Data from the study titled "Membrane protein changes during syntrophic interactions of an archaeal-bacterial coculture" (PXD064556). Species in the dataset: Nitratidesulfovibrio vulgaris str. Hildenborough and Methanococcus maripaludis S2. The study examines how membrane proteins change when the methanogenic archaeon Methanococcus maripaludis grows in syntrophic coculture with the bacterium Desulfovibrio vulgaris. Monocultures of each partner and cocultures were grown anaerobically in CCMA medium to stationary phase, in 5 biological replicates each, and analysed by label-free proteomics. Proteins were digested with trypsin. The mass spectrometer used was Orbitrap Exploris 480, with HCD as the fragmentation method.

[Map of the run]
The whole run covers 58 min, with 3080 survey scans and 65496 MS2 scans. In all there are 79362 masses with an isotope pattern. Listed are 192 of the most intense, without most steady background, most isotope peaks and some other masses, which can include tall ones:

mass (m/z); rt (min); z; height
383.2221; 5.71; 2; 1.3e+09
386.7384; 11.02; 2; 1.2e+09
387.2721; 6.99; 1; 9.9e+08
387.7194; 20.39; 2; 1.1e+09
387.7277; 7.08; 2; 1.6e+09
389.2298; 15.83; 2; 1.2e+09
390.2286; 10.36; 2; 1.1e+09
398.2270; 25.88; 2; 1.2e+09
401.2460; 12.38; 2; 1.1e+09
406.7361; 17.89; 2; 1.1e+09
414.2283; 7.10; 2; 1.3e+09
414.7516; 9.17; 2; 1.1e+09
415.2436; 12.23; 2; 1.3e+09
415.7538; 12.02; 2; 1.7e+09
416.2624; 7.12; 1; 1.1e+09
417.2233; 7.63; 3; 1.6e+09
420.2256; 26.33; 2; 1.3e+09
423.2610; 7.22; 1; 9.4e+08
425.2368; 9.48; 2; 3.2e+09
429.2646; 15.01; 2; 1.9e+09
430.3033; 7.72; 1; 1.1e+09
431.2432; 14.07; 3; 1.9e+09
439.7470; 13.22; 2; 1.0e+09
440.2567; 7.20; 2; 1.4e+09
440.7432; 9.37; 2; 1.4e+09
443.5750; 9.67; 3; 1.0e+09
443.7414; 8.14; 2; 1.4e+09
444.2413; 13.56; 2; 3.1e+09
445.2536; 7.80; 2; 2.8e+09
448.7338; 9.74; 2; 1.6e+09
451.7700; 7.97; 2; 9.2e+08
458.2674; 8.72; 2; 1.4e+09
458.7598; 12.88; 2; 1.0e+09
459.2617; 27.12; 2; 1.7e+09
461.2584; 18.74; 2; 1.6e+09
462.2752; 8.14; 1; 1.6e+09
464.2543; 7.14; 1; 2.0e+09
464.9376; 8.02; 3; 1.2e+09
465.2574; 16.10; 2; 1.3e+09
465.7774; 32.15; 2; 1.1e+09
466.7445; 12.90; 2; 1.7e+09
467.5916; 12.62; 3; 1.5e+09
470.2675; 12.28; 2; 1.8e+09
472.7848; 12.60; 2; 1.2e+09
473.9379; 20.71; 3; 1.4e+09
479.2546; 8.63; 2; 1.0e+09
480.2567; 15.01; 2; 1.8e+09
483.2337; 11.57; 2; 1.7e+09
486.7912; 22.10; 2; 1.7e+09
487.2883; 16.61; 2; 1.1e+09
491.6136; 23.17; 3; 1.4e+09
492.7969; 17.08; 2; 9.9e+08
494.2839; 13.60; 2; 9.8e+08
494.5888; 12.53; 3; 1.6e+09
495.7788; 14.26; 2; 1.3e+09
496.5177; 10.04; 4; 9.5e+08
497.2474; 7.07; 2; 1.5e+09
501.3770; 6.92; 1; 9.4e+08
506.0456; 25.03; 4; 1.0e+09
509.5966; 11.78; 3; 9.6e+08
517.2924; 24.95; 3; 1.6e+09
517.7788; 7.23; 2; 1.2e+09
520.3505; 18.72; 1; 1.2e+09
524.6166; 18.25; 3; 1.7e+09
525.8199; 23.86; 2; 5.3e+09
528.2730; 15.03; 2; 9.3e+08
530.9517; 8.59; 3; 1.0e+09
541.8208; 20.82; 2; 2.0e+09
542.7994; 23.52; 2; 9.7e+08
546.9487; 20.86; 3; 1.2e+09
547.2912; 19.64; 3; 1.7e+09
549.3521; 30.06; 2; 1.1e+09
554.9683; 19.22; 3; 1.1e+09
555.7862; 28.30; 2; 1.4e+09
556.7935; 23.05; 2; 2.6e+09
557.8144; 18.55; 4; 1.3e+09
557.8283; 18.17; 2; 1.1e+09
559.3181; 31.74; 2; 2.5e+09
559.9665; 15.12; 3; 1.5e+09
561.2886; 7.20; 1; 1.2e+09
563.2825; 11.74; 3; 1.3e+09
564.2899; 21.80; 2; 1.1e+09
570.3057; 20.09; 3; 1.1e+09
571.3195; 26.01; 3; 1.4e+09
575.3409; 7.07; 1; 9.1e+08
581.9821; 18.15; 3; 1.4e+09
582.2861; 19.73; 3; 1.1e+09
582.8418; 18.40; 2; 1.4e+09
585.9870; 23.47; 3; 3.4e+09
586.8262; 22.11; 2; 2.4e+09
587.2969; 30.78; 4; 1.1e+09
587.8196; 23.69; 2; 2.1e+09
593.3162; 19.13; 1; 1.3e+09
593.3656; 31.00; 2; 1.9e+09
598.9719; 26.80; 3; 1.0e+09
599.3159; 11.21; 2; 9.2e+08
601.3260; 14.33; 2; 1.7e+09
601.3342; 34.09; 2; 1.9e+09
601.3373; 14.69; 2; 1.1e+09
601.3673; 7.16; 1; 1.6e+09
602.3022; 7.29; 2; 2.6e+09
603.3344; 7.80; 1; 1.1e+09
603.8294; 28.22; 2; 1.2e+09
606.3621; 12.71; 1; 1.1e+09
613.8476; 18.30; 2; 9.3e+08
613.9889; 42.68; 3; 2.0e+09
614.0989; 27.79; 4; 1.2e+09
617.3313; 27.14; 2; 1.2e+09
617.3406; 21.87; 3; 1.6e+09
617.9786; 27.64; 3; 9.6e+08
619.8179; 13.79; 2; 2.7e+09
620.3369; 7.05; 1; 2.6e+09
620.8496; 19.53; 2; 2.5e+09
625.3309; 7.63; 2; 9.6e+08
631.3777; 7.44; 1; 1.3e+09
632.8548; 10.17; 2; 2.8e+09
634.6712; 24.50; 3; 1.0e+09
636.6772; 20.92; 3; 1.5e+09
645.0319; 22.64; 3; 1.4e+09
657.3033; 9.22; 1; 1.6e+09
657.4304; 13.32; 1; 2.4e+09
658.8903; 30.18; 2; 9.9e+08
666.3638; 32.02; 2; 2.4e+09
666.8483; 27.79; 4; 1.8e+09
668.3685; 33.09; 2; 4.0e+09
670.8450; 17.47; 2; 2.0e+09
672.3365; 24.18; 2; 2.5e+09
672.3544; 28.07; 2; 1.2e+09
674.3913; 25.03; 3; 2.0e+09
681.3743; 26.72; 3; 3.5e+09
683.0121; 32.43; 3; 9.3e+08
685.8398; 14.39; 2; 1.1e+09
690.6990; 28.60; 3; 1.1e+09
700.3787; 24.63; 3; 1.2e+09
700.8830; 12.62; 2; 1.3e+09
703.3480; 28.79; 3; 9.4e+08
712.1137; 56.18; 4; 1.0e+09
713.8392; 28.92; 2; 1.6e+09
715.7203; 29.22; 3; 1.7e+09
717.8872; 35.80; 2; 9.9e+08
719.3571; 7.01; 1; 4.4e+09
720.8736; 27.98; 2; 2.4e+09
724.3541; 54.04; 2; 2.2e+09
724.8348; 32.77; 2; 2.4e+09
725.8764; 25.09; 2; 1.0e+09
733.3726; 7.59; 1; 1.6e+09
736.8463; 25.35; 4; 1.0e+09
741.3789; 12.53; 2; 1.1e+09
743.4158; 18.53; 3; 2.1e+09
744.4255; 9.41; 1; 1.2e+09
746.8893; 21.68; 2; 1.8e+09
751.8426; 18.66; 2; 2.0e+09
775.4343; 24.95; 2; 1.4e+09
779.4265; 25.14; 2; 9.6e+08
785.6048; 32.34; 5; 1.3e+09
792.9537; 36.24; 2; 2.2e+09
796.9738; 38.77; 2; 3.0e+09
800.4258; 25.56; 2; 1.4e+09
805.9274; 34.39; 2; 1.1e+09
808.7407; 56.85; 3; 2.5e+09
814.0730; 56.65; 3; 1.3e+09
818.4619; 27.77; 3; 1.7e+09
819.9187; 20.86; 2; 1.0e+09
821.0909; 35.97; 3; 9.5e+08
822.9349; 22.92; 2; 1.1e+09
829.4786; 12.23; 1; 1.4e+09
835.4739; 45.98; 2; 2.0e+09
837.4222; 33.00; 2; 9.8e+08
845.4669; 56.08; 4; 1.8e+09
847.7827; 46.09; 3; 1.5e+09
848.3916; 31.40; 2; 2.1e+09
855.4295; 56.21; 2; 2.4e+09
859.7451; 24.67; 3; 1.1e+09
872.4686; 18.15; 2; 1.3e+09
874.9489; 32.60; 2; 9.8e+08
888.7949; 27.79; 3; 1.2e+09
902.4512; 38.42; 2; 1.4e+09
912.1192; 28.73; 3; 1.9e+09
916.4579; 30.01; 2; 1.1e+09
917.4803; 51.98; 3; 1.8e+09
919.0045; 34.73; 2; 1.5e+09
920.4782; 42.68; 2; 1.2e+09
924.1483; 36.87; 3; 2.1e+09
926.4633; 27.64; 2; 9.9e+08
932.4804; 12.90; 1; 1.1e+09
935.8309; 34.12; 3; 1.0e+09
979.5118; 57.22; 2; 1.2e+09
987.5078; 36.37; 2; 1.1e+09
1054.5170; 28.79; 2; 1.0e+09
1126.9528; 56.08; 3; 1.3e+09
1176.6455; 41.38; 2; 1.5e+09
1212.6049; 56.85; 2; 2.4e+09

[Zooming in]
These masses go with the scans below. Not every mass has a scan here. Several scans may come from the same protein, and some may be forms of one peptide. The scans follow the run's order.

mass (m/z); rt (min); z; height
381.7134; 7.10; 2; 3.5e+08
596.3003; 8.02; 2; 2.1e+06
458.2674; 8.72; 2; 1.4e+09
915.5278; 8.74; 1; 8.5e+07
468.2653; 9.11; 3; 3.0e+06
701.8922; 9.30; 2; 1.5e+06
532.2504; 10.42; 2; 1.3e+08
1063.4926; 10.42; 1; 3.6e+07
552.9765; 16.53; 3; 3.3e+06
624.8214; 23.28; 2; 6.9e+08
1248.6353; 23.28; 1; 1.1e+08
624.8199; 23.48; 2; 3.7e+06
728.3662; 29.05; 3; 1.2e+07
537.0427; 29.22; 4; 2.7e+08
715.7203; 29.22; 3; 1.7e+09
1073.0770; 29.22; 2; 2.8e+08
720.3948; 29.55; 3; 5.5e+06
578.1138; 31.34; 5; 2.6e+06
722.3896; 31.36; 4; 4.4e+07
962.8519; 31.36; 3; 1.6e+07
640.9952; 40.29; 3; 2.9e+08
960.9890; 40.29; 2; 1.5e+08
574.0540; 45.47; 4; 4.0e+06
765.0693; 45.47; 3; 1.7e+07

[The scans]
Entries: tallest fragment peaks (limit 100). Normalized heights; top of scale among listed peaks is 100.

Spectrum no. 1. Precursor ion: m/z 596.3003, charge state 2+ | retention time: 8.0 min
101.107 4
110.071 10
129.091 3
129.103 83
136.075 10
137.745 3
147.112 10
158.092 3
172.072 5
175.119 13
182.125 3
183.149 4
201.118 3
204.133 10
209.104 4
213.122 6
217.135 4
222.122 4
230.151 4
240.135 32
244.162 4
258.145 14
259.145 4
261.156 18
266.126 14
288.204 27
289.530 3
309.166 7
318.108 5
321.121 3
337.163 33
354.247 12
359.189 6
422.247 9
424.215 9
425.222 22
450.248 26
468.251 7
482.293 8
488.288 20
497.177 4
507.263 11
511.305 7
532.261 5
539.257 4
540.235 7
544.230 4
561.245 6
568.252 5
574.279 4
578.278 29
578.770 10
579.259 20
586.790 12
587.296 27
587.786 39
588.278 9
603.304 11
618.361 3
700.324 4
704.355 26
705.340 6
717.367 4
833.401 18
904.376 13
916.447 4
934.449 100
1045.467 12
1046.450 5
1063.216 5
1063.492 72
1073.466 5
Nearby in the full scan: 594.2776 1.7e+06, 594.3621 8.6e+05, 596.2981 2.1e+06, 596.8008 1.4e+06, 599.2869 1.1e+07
Explained peaks: {"175.119": "y1 +R", "288.204": "y2 +I", "488.288": "y4 +AE", "603.304": "y5 +D", "704.355": "y6 +T", "833.401": "y7 +E", "934.449": "y8 +T", "1063.492": "y9 +E", "258.145": "b2 +KE", "359.189": "b3 +T", "904.376": "b8", "158.092": "y1-NH3", "916.447": "y8-H2O", "1045.467": "y9-H2O", "1046.450": "y9-NH3", "240.135": "b2-H2O", "101.107": "a1", "230.151": "a2", "587.296": "p-H2O 2+", "587.786": "p-NH3 2+"}
Likeliest peptide: KETETDAEIR (99%)

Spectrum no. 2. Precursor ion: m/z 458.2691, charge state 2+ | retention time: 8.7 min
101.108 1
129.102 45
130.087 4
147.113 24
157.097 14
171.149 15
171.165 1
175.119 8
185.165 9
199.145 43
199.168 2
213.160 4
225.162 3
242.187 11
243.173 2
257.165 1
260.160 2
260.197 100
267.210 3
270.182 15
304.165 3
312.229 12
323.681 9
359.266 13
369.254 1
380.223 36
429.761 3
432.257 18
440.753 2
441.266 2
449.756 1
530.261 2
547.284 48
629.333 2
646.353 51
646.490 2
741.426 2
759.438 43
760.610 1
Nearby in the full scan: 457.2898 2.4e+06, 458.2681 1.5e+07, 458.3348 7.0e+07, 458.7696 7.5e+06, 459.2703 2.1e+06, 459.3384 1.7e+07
Explained peaks: {"175.119": "y1 +R", "304.165": "y2 +E", "432.257": "y3 +K", "547.284": "y4 +D", "646.353": "y5 +V", "323.681": "y5 2+", "759.438": "y6 +L", "380.223": "y6 2+", "429.761": "y7 2+ +V", "157.097": "b2 +GV", "270.182": "b3 +L", "369.254": "b4 +V", "530.261": "y4-NH3", "629.333": "y5-NH3", "129.102": "a2", "242.187": "a3", "449.756": "p-NH3 2+", "185.165": "internal VL-CO", "213.160": "internal VL", "312.229": "internal VLV", "101.108": "imm. K"}
Likeliest peptide: GVLVDKER (99%)

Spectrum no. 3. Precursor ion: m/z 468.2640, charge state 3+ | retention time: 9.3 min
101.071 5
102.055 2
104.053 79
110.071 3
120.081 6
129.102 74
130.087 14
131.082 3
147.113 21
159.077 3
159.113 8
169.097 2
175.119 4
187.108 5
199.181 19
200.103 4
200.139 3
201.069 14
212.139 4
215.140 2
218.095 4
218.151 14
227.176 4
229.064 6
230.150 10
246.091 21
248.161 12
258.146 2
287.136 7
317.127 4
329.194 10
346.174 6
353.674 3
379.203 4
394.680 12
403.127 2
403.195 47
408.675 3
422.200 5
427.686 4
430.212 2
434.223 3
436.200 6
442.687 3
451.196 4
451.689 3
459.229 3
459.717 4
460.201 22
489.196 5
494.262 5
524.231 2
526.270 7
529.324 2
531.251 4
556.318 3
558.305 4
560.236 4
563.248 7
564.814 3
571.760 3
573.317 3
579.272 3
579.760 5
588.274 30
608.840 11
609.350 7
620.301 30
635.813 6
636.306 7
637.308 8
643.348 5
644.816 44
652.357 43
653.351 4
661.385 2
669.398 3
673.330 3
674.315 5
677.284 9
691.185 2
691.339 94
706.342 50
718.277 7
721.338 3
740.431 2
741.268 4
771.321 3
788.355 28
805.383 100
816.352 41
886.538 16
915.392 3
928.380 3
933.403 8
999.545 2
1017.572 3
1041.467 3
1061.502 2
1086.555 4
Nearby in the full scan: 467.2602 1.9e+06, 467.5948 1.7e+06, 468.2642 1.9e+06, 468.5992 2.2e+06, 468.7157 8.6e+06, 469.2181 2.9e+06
Explained peaks: {"147.113": "y1 +K", "218.151": "y2 +A", "434.223": "y4 +TD", "661.385": "y6 +KV", "886.538": "y8 +PK", "1017.572": "y9 +M", "573.317": "y10 2+ +Q", "608.840": "y11 2+ +A", "652.357": "y12 2+ +S", "187.108": "b2 +VS", "258.146": "b3 +A", "129.102": "y1-H2O", "130.087": "y1-NH3", "200.139": "y2-H2O", "564.814": "y10-NH3 2+", "643.348": "y12-H2O 2+", "169.097": "b2-H2O", "159.113": "a2", "230.150": "a3", "287.136": "internal SAQ", "669.398": "internal PKKVTD", "101.071": "imm. Q", "104.053": "imm. M"}
Likeliest peptide: VSAQMPKKVTDAK (99%)

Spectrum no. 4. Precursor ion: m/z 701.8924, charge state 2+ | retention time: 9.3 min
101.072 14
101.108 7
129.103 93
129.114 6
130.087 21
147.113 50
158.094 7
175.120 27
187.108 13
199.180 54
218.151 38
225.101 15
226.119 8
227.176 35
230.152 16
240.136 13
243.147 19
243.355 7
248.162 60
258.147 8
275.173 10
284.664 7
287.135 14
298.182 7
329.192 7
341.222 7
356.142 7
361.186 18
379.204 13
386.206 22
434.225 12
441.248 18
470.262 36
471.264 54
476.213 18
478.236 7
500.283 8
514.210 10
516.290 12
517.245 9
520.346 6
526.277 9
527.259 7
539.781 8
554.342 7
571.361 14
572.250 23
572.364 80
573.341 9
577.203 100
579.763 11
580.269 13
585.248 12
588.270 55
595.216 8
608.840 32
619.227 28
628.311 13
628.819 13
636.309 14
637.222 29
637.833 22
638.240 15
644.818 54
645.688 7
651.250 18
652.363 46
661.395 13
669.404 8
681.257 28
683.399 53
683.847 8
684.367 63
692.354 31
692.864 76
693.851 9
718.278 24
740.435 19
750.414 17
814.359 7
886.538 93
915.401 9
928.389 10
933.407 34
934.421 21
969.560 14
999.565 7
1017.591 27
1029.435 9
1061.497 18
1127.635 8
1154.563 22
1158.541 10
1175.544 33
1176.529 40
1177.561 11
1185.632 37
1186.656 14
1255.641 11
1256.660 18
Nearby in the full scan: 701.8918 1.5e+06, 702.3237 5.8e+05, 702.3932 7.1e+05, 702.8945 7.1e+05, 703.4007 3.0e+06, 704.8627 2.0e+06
Same neutral mass as scan 3, in a different charge state and at about the same time. The peaks in common include that scan's b3, y1, y2, y4, y6, y8, y11 2+ and y12 2+.
Explained peaks: {"147.113": "y1 +K", "218.151": "y2 +A", "434.225": "y4 +TD", "661.395": "y6 +KV", "886.538": "y8 +PK", "608.840": "y11 2+ +AQM", "652.363": "y12 2+ +S", "187.108": "b2 +VS", "258.147": "b3 +A", "386.206": "b4 +Q", "517.245": "b5 +M", "969.560": "b9", "1185.632": "b11 +TD", "1256.660": "b12 +A", "129.103": "y1-H2O", "130.087": "y1-NH3", "999.565": "y9-H2O", "500.283": "y9-H2O 2+", "1127.635": "y10-H2O", "240.136": "b3-H2O", "230.152": "a3", "287.135": "internal SAQ", "101.072": "imm. Q", "101.108": "imm. K"}
Likeliest peptide: VSAQMPKKVTDAK (99%)

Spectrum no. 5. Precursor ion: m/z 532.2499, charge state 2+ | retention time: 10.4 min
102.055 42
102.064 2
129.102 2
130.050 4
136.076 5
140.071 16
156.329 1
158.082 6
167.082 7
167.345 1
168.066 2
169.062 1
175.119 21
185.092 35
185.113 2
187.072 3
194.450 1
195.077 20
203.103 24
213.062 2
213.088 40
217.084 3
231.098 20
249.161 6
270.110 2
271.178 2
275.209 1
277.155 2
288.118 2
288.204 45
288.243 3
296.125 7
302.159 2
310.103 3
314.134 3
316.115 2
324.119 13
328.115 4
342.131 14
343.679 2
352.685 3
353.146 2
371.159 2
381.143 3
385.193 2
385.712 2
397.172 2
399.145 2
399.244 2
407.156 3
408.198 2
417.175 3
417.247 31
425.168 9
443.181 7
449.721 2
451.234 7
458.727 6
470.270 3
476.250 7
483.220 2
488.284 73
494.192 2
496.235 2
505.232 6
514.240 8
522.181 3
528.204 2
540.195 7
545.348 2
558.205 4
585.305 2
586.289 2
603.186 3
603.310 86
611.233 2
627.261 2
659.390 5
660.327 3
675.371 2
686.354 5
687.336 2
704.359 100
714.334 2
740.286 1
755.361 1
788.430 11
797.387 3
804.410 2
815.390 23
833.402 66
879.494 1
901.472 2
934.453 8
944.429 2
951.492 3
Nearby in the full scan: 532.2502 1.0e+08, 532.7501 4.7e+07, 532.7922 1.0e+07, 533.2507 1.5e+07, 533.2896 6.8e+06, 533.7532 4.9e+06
Against scan 1, the neutral mass is about 128.10 Da lighter. Shared peaks include that scan's y1, y2, y4, y5, y6, y7 and y8.
Explained peaks: {"175.119": "y1 +R", "288.204": "y2 +I", "417.247": "y3 +E", "488.284": "y4 +A", "603.310": "y5 +D", "302.159": "y5 2+", "704.359": "y6 +T", "352.685": "y6 2+", "833.402": "y7 +E", "934.453": "y8 +T", "231.098": "b2 +ET", "271.178": "y2-NH3", "470.270": "y4-H2O", "585.305": "y5-H2O", "586.289": "y5-NH3", "686.354": "y6-H2O", "687.336": "y6-NH3", "343.679": "y6-H2O 2+", "815.390": "y7-H2O", "408.198": "y7-H2O 2+", "458.727": "y8-H2O 2+", "213.088": "b2-H2O", "342.131": "b3-H2O", "443.181": "b4-H2O", "558.205": "b5-H2O", "102.055": "a1", "203.103": "a2", "187.072": "internal DA", "217.084": "internal TD", "270.110": "internal TDA-H2O", "288.118": "internal TDA", "316.115": "internal DAE"}
Likeliest peptide: ETETDAEIR (99%)

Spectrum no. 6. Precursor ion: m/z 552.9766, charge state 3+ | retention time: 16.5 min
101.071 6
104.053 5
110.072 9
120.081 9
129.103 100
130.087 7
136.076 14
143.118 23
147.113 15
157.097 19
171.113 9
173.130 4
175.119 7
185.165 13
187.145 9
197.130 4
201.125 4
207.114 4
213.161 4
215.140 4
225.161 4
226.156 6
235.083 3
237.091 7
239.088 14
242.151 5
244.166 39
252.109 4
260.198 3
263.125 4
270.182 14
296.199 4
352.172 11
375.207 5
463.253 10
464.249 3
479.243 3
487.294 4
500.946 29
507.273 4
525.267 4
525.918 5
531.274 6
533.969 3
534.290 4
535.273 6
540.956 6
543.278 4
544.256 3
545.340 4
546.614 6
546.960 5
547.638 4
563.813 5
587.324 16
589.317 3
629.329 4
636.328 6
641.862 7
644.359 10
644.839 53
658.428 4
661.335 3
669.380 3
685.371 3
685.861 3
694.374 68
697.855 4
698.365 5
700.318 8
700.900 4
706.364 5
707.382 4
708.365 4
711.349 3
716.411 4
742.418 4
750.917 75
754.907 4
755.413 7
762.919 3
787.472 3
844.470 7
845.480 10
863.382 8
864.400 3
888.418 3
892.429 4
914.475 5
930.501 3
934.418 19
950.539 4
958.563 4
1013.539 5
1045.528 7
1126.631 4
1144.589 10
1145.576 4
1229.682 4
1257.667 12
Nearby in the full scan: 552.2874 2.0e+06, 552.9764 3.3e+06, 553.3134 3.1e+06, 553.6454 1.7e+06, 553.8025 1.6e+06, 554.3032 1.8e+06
Relative to scan 2, the neutral mass is about 741.38 Da heavier. Recurring here: that scan's b2 and b3. Shifted by that mass, divided by the ion's charge: scan 2's y5 2+ to 694.374 (y12 2+ here), y6 2+ to 750.917 (y13 2+ here).
Explained peaks: {"147.113": "y1 +K", "244.166": "y2 +P", "375.207": "y3 +M", "661.335": "y6 +SAQ", "587.324": "y10 2+", "644.839": "y11 2+ +D", "694.374": "y12 2+ +V", "463.253": "y12 3+", "750.917": "y13 2+ +L", "500.946": "y13 3+", "533.969": "y14 3+ +V", "157.097": "b2 +GV", "270.182": "b3 +L", "641.862": "b12 2+", "707.382": "b13 2+ +M", "130.087": "y1-NH3", "226.156": "y2-H2O", "636.328": "y11-NH3 2+", "685.371": "y12-H2O 2+", "685.861": "y12-NH3 2+", "129.103": "a2", "185.165": "internal VL-CO", "213.161": "internal VL", "101.071": "imm. Q", "104.053": "imm. M"}
Likeliest peptide: GVLVDKERVSAQMPK (99%)

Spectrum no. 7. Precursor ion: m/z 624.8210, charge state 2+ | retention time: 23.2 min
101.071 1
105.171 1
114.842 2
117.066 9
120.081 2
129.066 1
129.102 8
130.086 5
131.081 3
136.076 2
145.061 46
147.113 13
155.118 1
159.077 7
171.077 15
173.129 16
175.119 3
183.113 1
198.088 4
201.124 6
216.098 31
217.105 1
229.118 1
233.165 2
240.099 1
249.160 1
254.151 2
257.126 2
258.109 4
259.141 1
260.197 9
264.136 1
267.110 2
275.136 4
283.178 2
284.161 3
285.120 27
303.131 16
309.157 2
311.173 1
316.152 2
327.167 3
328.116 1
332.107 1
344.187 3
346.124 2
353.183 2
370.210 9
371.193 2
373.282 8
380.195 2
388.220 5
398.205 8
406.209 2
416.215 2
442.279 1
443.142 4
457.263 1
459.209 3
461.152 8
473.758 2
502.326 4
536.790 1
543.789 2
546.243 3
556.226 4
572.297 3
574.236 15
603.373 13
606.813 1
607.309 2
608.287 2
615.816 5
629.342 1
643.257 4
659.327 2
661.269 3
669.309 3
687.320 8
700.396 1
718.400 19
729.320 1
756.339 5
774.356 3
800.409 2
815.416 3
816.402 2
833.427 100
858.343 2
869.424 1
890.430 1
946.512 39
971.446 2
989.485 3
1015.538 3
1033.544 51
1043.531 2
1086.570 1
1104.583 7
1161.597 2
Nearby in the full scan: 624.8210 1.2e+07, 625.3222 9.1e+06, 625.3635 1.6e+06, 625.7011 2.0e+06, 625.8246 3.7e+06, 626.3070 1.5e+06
Explained peaks: {"147.113": "y1 +K", "260.197": "y2 +I", "373.282": "y3 +L", "502.326": "y4 +E", "603.373": "y5 +T", "718.400": "y6 +D", "833.427": "y7 +D", "946.512": "y8 +I", "473.758": "y8 2+", "1033.544": "y9 +S", "1104.583": "y10 +A", "1161.597": "y11 +G", "145.061": "b2 +SG", "216.098": "b3 +A", "303.131": "b4 +S", "416.215": "b5 +I", "129.102": "y1-H2O", "130.086": "y1-NH3", "700.396": "y6-H2O", "815.416": "y7-H2O", "816.402": "y7-NH3", "1015.538": "y9-H2O", "1086.570": "y10-H2O", "543.789": "y10-H2O 2+", "572.297": "y11-H2O 2+", "198.088": "b3-H2O", "285.120": "b4-H2O", "398.205": "b5-H2O", "858.343": "b9-H2O", "117.066": "a2", "275.136": "a4", "388.220": "a5", "615.816": "p-H2O 2+", "101.071": "internal GA-CO", "129.066": "internal GA", "131.081": "internal AS-CO", "159.077": "internal AS", "173.129": "internal SI-CO", "183.113": "internal SI-H2O", "201.124": "internal SI", "229.118": "internal ID", "316.152": "internal SID", "328.116": "internal DTE-H2O", "332.107": "internal DDT", "346.124": "internal DTE", "457.263": "internal TELI", "459.209": "internal DTEL", "461.152": "internal DDTE"}
Likeliest peptide: SGASIDDTELIK (99%)

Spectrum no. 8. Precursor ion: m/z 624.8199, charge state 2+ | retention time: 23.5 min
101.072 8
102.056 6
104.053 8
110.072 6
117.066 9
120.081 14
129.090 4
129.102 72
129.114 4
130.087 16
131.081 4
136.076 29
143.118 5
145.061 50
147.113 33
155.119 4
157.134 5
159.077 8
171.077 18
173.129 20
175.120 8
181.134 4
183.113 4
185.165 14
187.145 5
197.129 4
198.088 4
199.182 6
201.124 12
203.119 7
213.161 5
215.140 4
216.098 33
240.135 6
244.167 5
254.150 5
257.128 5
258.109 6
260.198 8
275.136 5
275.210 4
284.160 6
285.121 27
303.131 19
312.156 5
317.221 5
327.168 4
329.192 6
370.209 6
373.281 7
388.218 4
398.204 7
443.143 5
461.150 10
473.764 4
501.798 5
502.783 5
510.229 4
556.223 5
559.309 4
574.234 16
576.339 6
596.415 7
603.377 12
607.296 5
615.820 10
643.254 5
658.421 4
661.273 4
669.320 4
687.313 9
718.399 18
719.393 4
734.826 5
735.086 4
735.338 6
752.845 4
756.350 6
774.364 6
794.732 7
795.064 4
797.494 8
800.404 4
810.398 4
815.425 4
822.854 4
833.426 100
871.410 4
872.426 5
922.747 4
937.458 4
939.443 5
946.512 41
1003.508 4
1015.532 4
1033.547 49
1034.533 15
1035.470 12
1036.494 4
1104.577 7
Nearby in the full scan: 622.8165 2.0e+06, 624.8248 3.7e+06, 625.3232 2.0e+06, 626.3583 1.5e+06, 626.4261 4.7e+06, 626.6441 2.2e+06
The same precursor as scan 7 and at about the same time. The peaks in common include that scan's y3, y5, y6, y7, y8, y8 2+, y9 and y10.
Explained peaks: {"147.113": "y1 +K", "260.198": "y2 +I", "373.281": "y3 +L", "603.377": "y5 +TE", "718.399": "y6 +D", "833.426": "y7 +D", "946.512": "y8 +I", "473.764": "y8 2+", "1033.547": "y9 +S", "1104.577": "y10 +A", "145.061": "b2 +SG", "216.098": "b3 +A", "303.131": "b4 +S", "129.102": "y1-H2O", "130.087": "y1-NH3", "1015.532": "y9-H2O", "198.088": "b3-H2O", "285.121": "b4-H2O", "398.204": "b5-H2O", "117.066": "a2", "275.136": "a4", "615.820": "p-H2O 2+", "131.081": "internal AS-CO", "159.077": "internal AS", "173.129": "internal SI-CO", "183.113": "internal SI-H2O", "201.124": "internal SI", "461.150": "internal DDTE", "102.056": "imm. E"}
Likeliest peptide: SGASIDDTELIK (99%)

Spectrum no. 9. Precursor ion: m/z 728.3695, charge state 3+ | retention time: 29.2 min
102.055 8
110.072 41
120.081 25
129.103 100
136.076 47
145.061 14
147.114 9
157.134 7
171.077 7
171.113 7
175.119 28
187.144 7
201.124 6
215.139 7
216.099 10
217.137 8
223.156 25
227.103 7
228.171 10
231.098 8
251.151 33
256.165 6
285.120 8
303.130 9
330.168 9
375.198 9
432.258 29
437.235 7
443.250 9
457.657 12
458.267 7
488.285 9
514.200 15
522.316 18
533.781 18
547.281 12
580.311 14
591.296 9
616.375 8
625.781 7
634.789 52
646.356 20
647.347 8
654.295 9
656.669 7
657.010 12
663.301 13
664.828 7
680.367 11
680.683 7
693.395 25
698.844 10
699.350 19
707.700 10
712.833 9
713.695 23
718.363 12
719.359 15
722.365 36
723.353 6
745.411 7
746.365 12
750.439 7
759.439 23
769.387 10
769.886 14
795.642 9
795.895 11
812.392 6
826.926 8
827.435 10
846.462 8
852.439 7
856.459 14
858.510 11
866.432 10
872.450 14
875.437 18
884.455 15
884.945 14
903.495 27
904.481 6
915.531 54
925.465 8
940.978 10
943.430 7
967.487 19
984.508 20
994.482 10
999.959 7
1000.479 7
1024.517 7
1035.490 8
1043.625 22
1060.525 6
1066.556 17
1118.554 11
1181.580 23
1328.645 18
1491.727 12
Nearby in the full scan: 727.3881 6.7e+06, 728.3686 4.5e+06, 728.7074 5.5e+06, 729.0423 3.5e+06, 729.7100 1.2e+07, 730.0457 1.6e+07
Against scan 7, the neutral mass is about 934.46 Da heavier. Shared peaks include that scan's b2, b3 and b4. Shifted by that mass, divided by the ion's charge: scan 7's y8 2+ to 940.978 (y16 2+ here).
Explained peaks: {"175.119": "y1 +R", "432.258": "y3 +KE", "547.281": "y4 +D", "646.356": "y5 +V", "759.439": "y6 +L", "858.510": "y7 +V", "915.531": "y8 +G", "458.267": "y8 2+", "1043.625": "y9 +K", "522.316": "y9 2+", "750.439": "y13 2+", "826.926": "y14 2+ +D(ca)", "884.455": "y15 2+ +D", "940.978": "y16 2+ +I", "984.508": "y17 2+ +S", "656.669": "y17 3+", "145.061": "b2 +SG", "216.099": "b3 +A", "303.130": "b4 +S", "634.789": "b12 2+", "663.301": "b13 2+ +G", "712.833": "b14 2+ +V", "769.387": "b15 2+ +L", "875.437": "y15-H2O 2+", "285.120": "b4-H2O", "625.781": "b12-H2O 2+", "654.295": "b13-H2O 2+", "722.365": "p-H2O 3+", "102.055": "imm. E", "769.886": "b15 2+ isotope"}
Likeliest peptide: SGASIDDTELIKGVLVDKER and a calcium ion in place of two protons (+37.947 Da), position not fixed by the fragments (90%)

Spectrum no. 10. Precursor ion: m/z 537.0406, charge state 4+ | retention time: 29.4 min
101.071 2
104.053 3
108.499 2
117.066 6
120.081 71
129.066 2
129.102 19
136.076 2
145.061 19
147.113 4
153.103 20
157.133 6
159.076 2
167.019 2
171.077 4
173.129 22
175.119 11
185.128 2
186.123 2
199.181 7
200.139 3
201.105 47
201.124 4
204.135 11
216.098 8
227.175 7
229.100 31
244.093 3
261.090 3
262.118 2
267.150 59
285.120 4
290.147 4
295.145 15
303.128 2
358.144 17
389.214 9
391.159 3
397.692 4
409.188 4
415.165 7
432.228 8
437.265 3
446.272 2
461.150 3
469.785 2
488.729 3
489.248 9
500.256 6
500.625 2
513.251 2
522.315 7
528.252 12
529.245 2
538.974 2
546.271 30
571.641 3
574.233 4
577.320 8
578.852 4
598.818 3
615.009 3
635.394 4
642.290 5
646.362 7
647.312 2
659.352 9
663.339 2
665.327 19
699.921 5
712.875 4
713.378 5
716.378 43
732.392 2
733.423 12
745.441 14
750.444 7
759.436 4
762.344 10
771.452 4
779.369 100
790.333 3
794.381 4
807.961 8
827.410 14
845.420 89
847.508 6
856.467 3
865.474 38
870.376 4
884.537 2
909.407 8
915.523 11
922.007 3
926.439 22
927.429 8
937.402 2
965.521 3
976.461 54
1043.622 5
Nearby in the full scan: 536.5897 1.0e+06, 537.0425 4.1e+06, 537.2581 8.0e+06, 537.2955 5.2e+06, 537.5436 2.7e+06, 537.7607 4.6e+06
Compared with scan 9, the neutral mass is about 37.95 Da lighter. Recurring here: scan 9's b4, y1, y5, y6, y8, y9, y9 2+ and y13 2+. Moved by the same mass, divided by the ion's charge: that scan's y14 2+ to 807.961, y15 2+ to 865.474, y16 2+ to 922.007, y17 2+ to 965.521.
Explained peaks: {"175.119": "y1 +R", "646.362": "y5", "759.436": "y6 +L", "915.523": "y8 +GV", "1043.622": "y9 +K", "522.315": "y9 2+", "578.852": "y10 2+ +I", "635.394": "y11 2+ +L", "699.921": "y12 2+ +E", "750.444": "y13 2+ +T", "500.625": "y13 3+", "807.961": "y14 2+ +D", "538.974": "y14 3+", "865.474": "y15 2+ +D", "577.320": "y15 3+", "922.007": "y16 2+ +I", "615.009": "y16 3+", "965.521": "y17 2+ +S", "145.061": "b2 +SG", "216.098": "b3 +A", "303.128": "b4 +S", "856.467": "y15-H2O 2+", "285.120": "b4-H2O", "117.066": "a2"}
Likeliest peptide: SGASIDDTELIKGVLVDKER (99%)
Probably mixed in: FFNEFVDR, 2+, precursor 537.26. Ions: y2 290.147, b2 295.145, y3 389.214, b3 409.188, y5 665.327, y6 779.369, y7 926.439

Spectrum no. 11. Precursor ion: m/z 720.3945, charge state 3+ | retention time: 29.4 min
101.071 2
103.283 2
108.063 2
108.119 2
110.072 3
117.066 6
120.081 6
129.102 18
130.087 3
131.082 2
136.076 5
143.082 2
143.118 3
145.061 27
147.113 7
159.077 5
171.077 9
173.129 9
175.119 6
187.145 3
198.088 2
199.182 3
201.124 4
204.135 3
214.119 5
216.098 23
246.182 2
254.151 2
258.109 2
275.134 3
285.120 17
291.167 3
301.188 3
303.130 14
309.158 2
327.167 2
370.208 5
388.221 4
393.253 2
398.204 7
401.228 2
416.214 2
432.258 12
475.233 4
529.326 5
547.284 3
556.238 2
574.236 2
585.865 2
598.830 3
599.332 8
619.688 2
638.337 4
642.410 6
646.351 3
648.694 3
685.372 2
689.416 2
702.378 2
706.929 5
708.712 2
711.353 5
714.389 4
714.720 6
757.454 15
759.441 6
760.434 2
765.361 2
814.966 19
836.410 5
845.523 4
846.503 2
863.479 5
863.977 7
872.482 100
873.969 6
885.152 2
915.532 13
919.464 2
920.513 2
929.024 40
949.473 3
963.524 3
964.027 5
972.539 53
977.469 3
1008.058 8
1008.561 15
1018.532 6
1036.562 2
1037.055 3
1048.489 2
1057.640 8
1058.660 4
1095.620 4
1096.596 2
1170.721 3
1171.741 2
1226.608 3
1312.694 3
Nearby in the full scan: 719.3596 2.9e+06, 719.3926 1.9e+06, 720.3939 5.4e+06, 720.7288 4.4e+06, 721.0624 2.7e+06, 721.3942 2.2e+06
Compared with scan 10, the neutral mass is about 14.03 Da heavier. Shared peaks include scan 10's b2, b3, b4, y1, y5, y6 and y8. Shifted by that mass, divided by the ion's charge: that scan's y9 to 1057.640, y9 2+ to 529.326, y10 2+ to 585.865, y11 2+ to 642.410, y12 2+ to 706.929.
Explained peaks: {"175.119": "y1 +R", "432.258": "y3 +KE", "547.284": "y4 +D", "646.351": "y5 +V", "759.441": "y6 +L", "915.532": "y8 +GV", "1057.640": "y9 +K(me)", "529.326": "y9 2+", "1170.721": "y10 +I", "585.865": "y10 2+", "642.410": "y11 2+ +L", "706.929": "y12 2+ +E", "757.454": "y13 2+ +T", "814.966": "y14 2+ +D", "872.482": "y15 2+ +D", "929.024": "y16 2+ +I", "972.539": "y17 2+ +S", "648.694": "y17 3+", "1008.058": "y18 2+ +A", "1036.562": "y19 2+ +G", "145.061": "b2 +SG", "216.098": "b3 +A", "303.130": "b4 +S", "416.214": "b5 +I", "863.479": "y15-H2O 2+", "863.977": "y15-NH3 2+", "920.513": "y16-NH3 2+", "963.524": "y17-H2O 2+", "964.027": "y17-NH3 2+", "198.088": "b3-H2O", "285.120": "b4-H2O", "398.204": "b5-H2O", "117.066": "a2", "275.134": "a4", "388.221": "a5", "714.389": "p-H2O 3+", "714.720": "p-NH3 3+", "131.082": "internal AS-CO", "159.077": "internal AS", "173.129": "internal SI-CO", "201.124": "internal SI", "1008.561": "y18 2+ isotope", "1037.055": "y19 2+ isotope"}
Likeliest peptide: SGASIDDTELIK(me)GVLVDKER (90%)

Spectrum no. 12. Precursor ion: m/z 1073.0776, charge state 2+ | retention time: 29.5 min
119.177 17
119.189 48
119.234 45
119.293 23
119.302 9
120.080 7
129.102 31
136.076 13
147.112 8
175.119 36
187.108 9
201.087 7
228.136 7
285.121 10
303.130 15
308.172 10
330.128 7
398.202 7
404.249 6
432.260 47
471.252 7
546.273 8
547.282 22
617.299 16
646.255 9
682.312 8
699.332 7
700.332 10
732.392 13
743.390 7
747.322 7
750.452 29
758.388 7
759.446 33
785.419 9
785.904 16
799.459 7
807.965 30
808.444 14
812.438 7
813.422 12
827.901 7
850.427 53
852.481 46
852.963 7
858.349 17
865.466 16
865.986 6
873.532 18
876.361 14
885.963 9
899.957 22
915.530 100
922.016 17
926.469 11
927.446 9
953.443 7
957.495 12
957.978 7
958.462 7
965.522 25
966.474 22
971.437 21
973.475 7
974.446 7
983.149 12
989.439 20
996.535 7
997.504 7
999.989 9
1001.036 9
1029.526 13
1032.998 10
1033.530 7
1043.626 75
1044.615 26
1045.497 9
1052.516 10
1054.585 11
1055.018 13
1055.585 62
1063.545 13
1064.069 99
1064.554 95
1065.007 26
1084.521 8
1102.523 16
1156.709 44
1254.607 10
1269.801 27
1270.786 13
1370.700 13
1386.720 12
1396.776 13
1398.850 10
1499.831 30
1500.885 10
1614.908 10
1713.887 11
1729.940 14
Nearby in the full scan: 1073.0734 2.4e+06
The same neutral mass as scan 10, at another charge and at about the same time. Recurring here: that scan's y6, y8, y9, y13 2+, y14 2+, y15 2+, y16 2+ and y17 2+.
Explained peaks: {"175.119": "y1 +R", "432.260": "y3 +KE", "547.282": "y4 +D", "759.446": "y6 +LV", "915.530": "y8 +GV", "1043.626": "y9 +K", "1156.709": "y10 +I", "1269.801": "y11 +L", "1398.850": "y12 +E", "750.452": "y13 2+ +T", "1614.908": "y14 +D", "807.965": "y14 2+", "1729.940": "y15 +D", "865.466": "y15 2+", "922.016": "y16 2+ +I", "965.522": "y17 2+ +S", "1001.036": "y18 2+ +A", "303.130": "b4", "646.255": "b7 +IDD", "747.322": "b8 +T", "876.361": "b9 +E", "989.439": "b10 +L", "1102.523": "b11 +I", "1386.720": "b14 +KGV", "1713.887": "b17 +LVD", "285.121": "b4-H2O", "398.202": "b5-H2O", "858.349": "b9-H2O", "971.437": "b10-H2O", "1084.521": "b11-H2O", "1064.069": "p-H2O 2+", "1064.554": "p-NH3 2+"}
Likeliest peptide: SGASIDDTELIKGVLVDKER (99%)

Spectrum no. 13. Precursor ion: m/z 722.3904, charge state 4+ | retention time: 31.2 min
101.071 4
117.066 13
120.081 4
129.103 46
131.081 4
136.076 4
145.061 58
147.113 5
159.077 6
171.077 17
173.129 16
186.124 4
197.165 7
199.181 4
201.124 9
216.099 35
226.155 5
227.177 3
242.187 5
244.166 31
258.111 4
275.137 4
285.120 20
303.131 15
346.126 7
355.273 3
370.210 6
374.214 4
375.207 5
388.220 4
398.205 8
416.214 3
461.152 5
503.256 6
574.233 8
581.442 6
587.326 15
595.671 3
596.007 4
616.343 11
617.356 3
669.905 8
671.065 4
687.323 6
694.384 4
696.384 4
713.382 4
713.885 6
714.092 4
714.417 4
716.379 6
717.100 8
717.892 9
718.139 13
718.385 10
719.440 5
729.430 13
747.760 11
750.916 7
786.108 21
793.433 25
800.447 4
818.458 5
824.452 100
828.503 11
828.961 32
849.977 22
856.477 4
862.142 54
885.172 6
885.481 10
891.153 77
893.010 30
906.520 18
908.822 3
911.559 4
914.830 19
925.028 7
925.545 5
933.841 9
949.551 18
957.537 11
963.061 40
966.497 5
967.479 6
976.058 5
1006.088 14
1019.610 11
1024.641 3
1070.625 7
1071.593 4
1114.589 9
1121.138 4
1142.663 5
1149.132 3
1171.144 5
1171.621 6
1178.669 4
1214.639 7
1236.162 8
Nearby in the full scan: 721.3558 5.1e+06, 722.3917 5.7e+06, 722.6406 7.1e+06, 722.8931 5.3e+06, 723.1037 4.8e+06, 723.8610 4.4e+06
Relative to scan 12, the neutral mass is about 741.39 Da heavier. Recurring here: scan 12's b4. Moved by the same mass, divided by the ion's charge: that scan's y13 2+ to 1121.138 (y20 2+ here), y15 2+ to 1236.162 (y22 2+ here).
Explained peaks: {"147.113": "y1 +K", "244.166": "y2 +P", "375.207": "y3 +M", "587.326": "y10 2+", "750.916": "y13 2+ +LVD", "800.447": "y14 2+ +V", "828.961": "y15 2+ +G", "893.010": "y16 2+ +K", "595.671": "y16 3+", "949.551": "y17 2+ +I", "1006.088": "y18 2+ +L", "671.065": "y18 3+", "1121.138": "y20 2+ +TE", "747.760": "y20 3+", "786.108": "y21 3+ +D", "1236.162": "y22 2+ +D", "824.452": "y22 3+", "862.142": "y23 3+ +I", "891.153": "y24 3+ +S", "914.830": "y25 3+ +A", "933.841": "y26 3+ +G", "145.061": "b2 +SG", "216.099": "b3 +A", "303.131": "b4 +S", "416.214": "b5 +I", "129.103": "y1-H2O", "226.155": "y2-H2O", "285.120": "b4-H2O", "398.205": "b5-H2O", "117.066": "a2", "275.137": "a4", "388.220": "a5", "717.892": "p-H2O 4+", "131.081": "internal AS-CO", "159.077": "internal AS", "173.129": "internal SI-CO", "186.124": "internal KG", "199.181": "internal LI-CO", "201.124": "internal SI", "227.177": "internal LI", "346.126": "internal DTE", "461.152": "internal DDTE", "101.071": "imm. Q", "596.007": "y16 3+ isotope", "718.139": "p-H2O 4+ isotope", "718.385": "p-H2O 4+ 2nd isotope"}
Likeliest peptide: SGASIDDTELIKGVLVDKERVSAQMPK (99%)
Probably mixed in: KILLLGSGELGKEVIIEAQR, 3+, precursor 722.77. Ions: b2 242.187, b3 355.273, y3 374.214, y4 503.256, b5 581.442, y5 616.343, y6 729.430, b9 911.559, y8 957.537, b10 1024.641, y10 1142.663

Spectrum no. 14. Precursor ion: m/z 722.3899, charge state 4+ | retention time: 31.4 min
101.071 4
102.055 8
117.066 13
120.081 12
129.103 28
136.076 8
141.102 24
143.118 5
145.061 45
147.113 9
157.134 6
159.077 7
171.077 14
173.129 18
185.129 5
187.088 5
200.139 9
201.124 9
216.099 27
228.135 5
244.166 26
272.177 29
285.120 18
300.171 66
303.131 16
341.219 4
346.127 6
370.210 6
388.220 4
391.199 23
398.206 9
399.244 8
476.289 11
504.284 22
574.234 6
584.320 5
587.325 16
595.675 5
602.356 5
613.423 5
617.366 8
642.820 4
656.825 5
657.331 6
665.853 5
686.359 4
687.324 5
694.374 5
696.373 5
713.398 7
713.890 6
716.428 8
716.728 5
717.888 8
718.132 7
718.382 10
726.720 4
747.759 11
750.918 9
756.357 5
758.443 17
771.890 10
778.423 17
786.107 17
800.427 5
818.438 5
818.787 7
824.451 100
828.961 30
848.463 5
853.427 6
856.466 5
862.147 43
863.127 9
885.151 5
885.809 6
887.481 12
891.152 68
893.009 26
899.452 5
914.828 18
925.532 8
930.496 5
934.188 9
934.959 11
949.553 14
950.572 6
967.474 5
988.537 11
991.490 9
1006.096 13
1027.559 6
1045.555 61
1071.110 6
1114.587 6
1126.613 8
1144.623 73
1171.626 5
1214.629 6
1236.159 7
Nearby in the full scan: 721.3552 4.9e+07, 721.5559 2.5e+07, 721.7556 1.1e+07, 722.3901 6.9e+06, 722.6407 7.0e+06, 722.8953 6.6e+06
Same precursor as scan 13 and at about the same time. Recurring here: scan 13's y18 2+, y20 3+, y21 3+, y22 2+, y22 3+, y23 3+, y24 3+ and y25 3+.
Explained peaks: {"147.113": "y1 +K", "244.166": "y2 +P", "1045.555": "y9", "587.325": "y10 2+ +K", "694.374": "y12 2+ +VD", "750.918": "y13 2+ +L", "828.961": "y15 2+ +GV", "893.009": "y16 2+ +K", "595.675": "y16 3+", "949.553": "y17 2+ +I", "1006.096": "y18 2+ +L", "747.759": "y20 3+ +TE", "786.107": "y21 3+ +D", "1236.159": "y22 2+ +D", "824.451": "y22 3+", "862.147": "y23 3+ +I", "891.152": "y24 3+ +S", "914.828": "y25 3+ +A", "145.061": "b2 +SG", "216.099": "b3 +A", "303.131": "b4 +S", "129.103": "y1-H2O", "285.120": "b4-H2O", "398.206": "b5-H2O", "117.066": "a2", "717.888": "p-H2O 4+", "718.132": "p-NH3 4+", "159.077": "internal AS", "173.129": "internal SI-CO", "201.124": "internal SI", "346.127": "internal DTE", "101.071": "imm. Q", "102.055": "imm. E", "718.382": "p-NH3 4+ isotope"}
Likeliest peptide: SGASIDDTELIKGVLVDKERVSAQMPK (99%)

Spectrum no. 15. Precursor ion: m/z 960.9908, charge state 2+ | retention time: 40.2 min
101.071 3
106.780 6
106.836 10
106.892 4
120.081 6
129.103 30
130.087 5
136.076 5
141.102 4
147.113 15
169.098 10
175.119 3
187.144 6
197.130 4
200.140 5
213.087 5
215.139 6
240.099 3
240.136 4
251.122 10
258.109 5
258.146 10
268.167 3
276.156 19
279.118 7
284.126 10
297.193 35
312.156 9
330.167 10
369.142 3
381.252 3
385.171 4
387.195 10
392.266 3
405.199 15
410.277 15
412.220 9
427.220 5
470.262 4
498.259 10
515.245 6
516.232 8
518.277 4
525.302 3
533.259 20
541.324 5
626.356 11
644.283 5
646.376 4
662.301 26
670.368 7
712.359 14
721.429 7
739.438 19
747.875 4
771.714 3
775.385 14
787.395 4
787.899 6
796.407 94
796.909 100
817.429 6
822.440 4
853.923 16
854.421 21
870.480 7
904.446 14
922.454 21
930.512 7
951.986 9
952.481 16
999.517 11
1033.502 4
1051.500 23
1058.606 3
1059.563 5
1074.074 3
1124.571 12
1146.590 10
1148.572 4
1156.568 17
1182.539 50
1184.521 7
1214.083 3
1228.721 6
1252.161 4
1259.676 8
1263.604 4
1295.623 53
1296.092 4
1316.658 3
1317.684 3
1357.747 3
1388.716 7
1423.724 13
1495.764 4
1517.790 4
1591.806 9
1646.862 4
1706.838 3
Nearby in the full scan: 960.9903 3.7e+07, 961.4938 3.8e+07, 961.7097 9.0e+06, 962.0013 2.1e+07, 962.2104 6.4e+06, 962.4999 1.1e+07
Explained peaks: {"147.113": "y1 +K", "276.156": "y2 +E", "405.199": "y3 +E", "533.259": "y4 +Q", "662.301": "y5 +E", "775.385": "y6 +I", "922.454": "y7 +F", "1051.500": "y8 +E", "1182.539": "y9 +M", "1295.623": "y10 +L", "1423.724": "y11 +K", "712.359": "y11 2+", "747.875": "y12 2+ +A", "1591.806": "y13 +P", "796.407": "y13 2+", "1706.838": "y14 +D", "853.923": "y14 2+", "904.446": "y15 2+ +T", "215.139": "b2 +IT", "330.167": "b3 +D", "427.220": "b4 +P", "498.259": "b5 +A", "626.356": "b6 +K", "739.438": "b7 +L", "870.480": "b8 +M", "999.517": "b9 +E", "1146.590": "b10 +F", "1259.676": "b11 +I", "1388.716": "b12 +E", "129.103": "y1-H2O", "130.087": "y1-NH3", "258.146": "y2-H2O", "515.245": "y4-H2O", "516.232": "y4-NH3", "787.395": "y13-H2O 2+", "787.899": "y13-NH3 2+", "197.130": "b2-H2O", "312.156": "b3-H2O", "721.429": "b7-H2O", "187.144": "a2", "470.262": "a5", "951.986": "p-H2O 2+", "952.481": "p-NH3 2+", "141.102": "internal PA-CO", "169.098": "internal PA", "200.140": "internal AK", "213.087": "internal DP", "240.099": "internal EQ-H2O", "258.109": "internal EQ", "284.126": "internal DPA", "297.193": "internal PAK", "385.171": "internal TDPA", "410.277": "internal PAKL", "412.220": "internal DPAK", "101.071": "imm. Q", "120.081": "imm. F", "796.909": "y13 2+ isotope", "854.421": "y14 2+ isotope"}
Likeliest peptide: ITDPAKLMEFIEQEEK (99%)

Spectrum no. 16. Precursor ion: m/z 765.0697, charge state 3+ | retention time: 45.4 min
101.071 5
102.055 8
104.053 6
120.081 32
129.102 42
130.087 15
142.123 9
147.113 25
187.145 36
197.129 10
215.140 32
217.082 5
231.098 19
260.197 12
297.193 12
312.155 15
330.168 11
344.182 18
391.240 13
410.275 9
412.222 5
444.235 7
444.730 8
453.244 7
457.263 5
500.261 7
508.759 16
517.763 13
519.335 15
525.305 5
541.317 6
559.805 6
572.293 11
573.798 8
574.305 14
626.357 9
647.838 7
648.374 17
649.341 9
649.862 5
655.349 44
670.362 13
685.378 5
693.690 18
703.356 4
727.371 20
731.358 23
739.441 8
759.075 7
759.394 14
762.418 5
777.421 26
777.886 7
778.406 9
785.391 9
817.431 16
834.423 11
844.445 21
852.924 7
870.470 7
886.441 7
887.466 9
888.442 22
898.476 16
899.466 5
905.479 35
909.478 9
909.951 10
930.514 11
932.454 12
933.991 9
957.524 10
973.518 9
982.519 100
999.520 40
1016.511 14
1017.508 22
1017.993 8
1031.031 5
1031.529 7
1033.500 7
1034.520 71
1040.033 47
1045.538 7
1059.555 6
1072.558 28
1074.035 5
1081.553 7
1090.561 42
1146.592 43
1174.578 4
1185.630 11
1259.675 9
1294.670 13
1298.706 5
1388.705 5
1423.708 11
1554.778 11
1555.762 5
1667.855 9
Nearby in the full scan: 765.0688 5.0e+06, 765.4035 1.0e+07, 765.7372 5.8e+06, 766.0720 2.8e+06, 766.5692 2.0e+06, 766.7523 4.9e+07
Against scan 15, the neutral mass is about 372.22 Da heavier. Shared peaks include that scan's b6, b7, b8, b9, b10, b11, b12 and y1. Shifted by that mass: that scan's y2 to 648.374 (y5 here), y3 to 777.421 (y6 here), y4 to 905.479 (y7 here), y5 to 1034.520 (y8 here), y7 to 1294.670 (y10 here).
Explained peaks: {"147.113": "y1 +K", "260.197": "y2 +L", "391.240": "y3 +M", "519.335": "y4 +K", "648.374": "y5 +E", "777.421": "y6 +E", "905.479": "y7 +Q", "453.244": "y7 2+", "1034.520": "y8 +E", "517.763": "y8 2+", "574.305": "y9 2+ +I", "1294.670": "y10 +F", "647.838": "y10 2+", "1423.708": "y11 +E", "1554.778": "y12 +M", "777.886": "y12 2+", "1667.855": "y13 +L", "834.423": "y13 2+", "898.476": "y14 2+ +K", "933.991": "y15 2+ +A", "982.519": "y16 2+ +P", "655.349": "y16 3+", "1040.033": "y17 2+ +D", "693.690": "y17 3+", "1090.561": "y18 2+ +T", "727.371": "y18 3+", "215.140": "b2 +IT", "330.168": "b3 +D", "626.357": "b6 +PAK", "739.441": "b7 +L", "870.470": "b8 +M", "999.520": "b9 +E", "500.261": "b9 2+", "1146.592": "b10 +F", "573.798": "b10 2+", "1259.675": "b11 +I", "1388.705": "b12 +E", "1017.508": "b17 2+", "1074.035": "b18 2+ +L", "129.102": "y1-H2O", "130.087": "y1-NH3", "887.466": "y7-H2O", "888.442": "y7-NH3", "444.235": "y7-H2O 2+", "444.730": "y7-NH3 2+", "1016.511": "y8-H2O", "508.759": "y8-H2O 2+", "703.356": "y11-H2O 2+", "973.518": "y16-H2O 2+", "1031.031": "y17-H2O 2+", "1031.529": "y17-NH3 2+", "1081.553": "y18-H2O 2+", "197.129": "b2-H2O", "312.155": "b3-H2O", "187.145": "a2", "759.075": "p-H2O 3+", "759.394": "p-NH3 3+", "217.082": "internal TD", "297.193": "internal PAK", "410.275": "internal PAKL", "412.222": "internal DPAK", "541.317": "internal PAKLM", "670.362": "internal PAKLME", "101.071": "imm. Q", "102.055": "imm. E", "104.053": "imm. M", "120.081": "imm. F"}
Likeliest peptide: ITDPAKLMEFIEQEEKMLK (99%)

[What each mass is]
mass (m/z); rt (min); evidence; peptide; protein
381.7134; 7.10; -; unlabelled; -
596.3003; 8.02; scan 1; KETETDAEIR; groL
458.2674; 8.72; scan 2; GVLVDKER; groL
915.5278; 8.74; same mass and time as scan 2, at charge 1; GVLVDKER; groL
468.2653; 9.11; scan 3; VSAQMPKKVTDAK; groL
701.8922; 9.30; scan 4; VSAQMPKKVTDAK; groL
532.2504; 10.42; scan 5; ETETDAEIR; groL
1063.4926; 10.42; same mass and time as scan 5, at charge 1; ETETDAEIR; groL
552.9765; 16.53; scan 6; GVLVDKERVSAQMPK; groL
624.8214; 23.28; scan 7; SGASIDDTELIK; groL
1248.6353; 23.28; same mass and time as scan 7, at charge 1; SGASIDDTELIK; groL
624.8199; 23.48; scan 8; SGASIDDTELIK; groL
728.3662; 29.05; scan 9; SGASIDDTELIKGVLVDKER plus a calcium ion in place of two protons (+37.947 Da), site not determined; groL
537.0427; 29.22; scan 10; SGASIDDTELIKGVLVDKER; groL
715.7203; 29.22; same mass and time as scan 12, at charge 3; SGASIDDTELIKGVLVDKER; groL
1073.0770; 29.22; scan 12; SGASIDDTELIKGVLVDKER; groL
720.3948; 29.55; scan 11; SGASIDDTELIK(me)GVLVDKER; groL
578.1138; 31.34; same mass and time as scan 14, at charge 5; SGASIDDTELIKGVLVDKERVSAQMPK; groL
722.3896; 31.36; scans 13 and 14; SGASIDDTELIKGVLVDKERVSAQMPK; groL
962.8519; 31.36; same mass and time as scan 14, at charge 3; SGASIDDTELIKGVLVDKERVSAQMPK; groL
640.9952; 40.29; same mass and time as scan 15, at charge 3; ITDPAKLMEFIEQEEK; groL
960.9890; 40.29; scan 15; ITDPAKLMEFIEQEEK; groL
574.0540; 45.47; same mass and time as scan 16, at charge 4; ITDPAKLMEFIEQEEKMLK; groL
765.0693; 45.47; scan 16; ITDPAKLMEFIEQEEKMLK; groL

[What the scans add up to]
- Scans 1, 2, 3, 4, 5, 6, 7, 8, 9, 10, 11, 12, 13, 14, 15 and 16: 10 peptides of Thermosome subunit (groL, A0A2L1CBG1). These scans cover residues 199-231 and 242-270 of its 543 residues.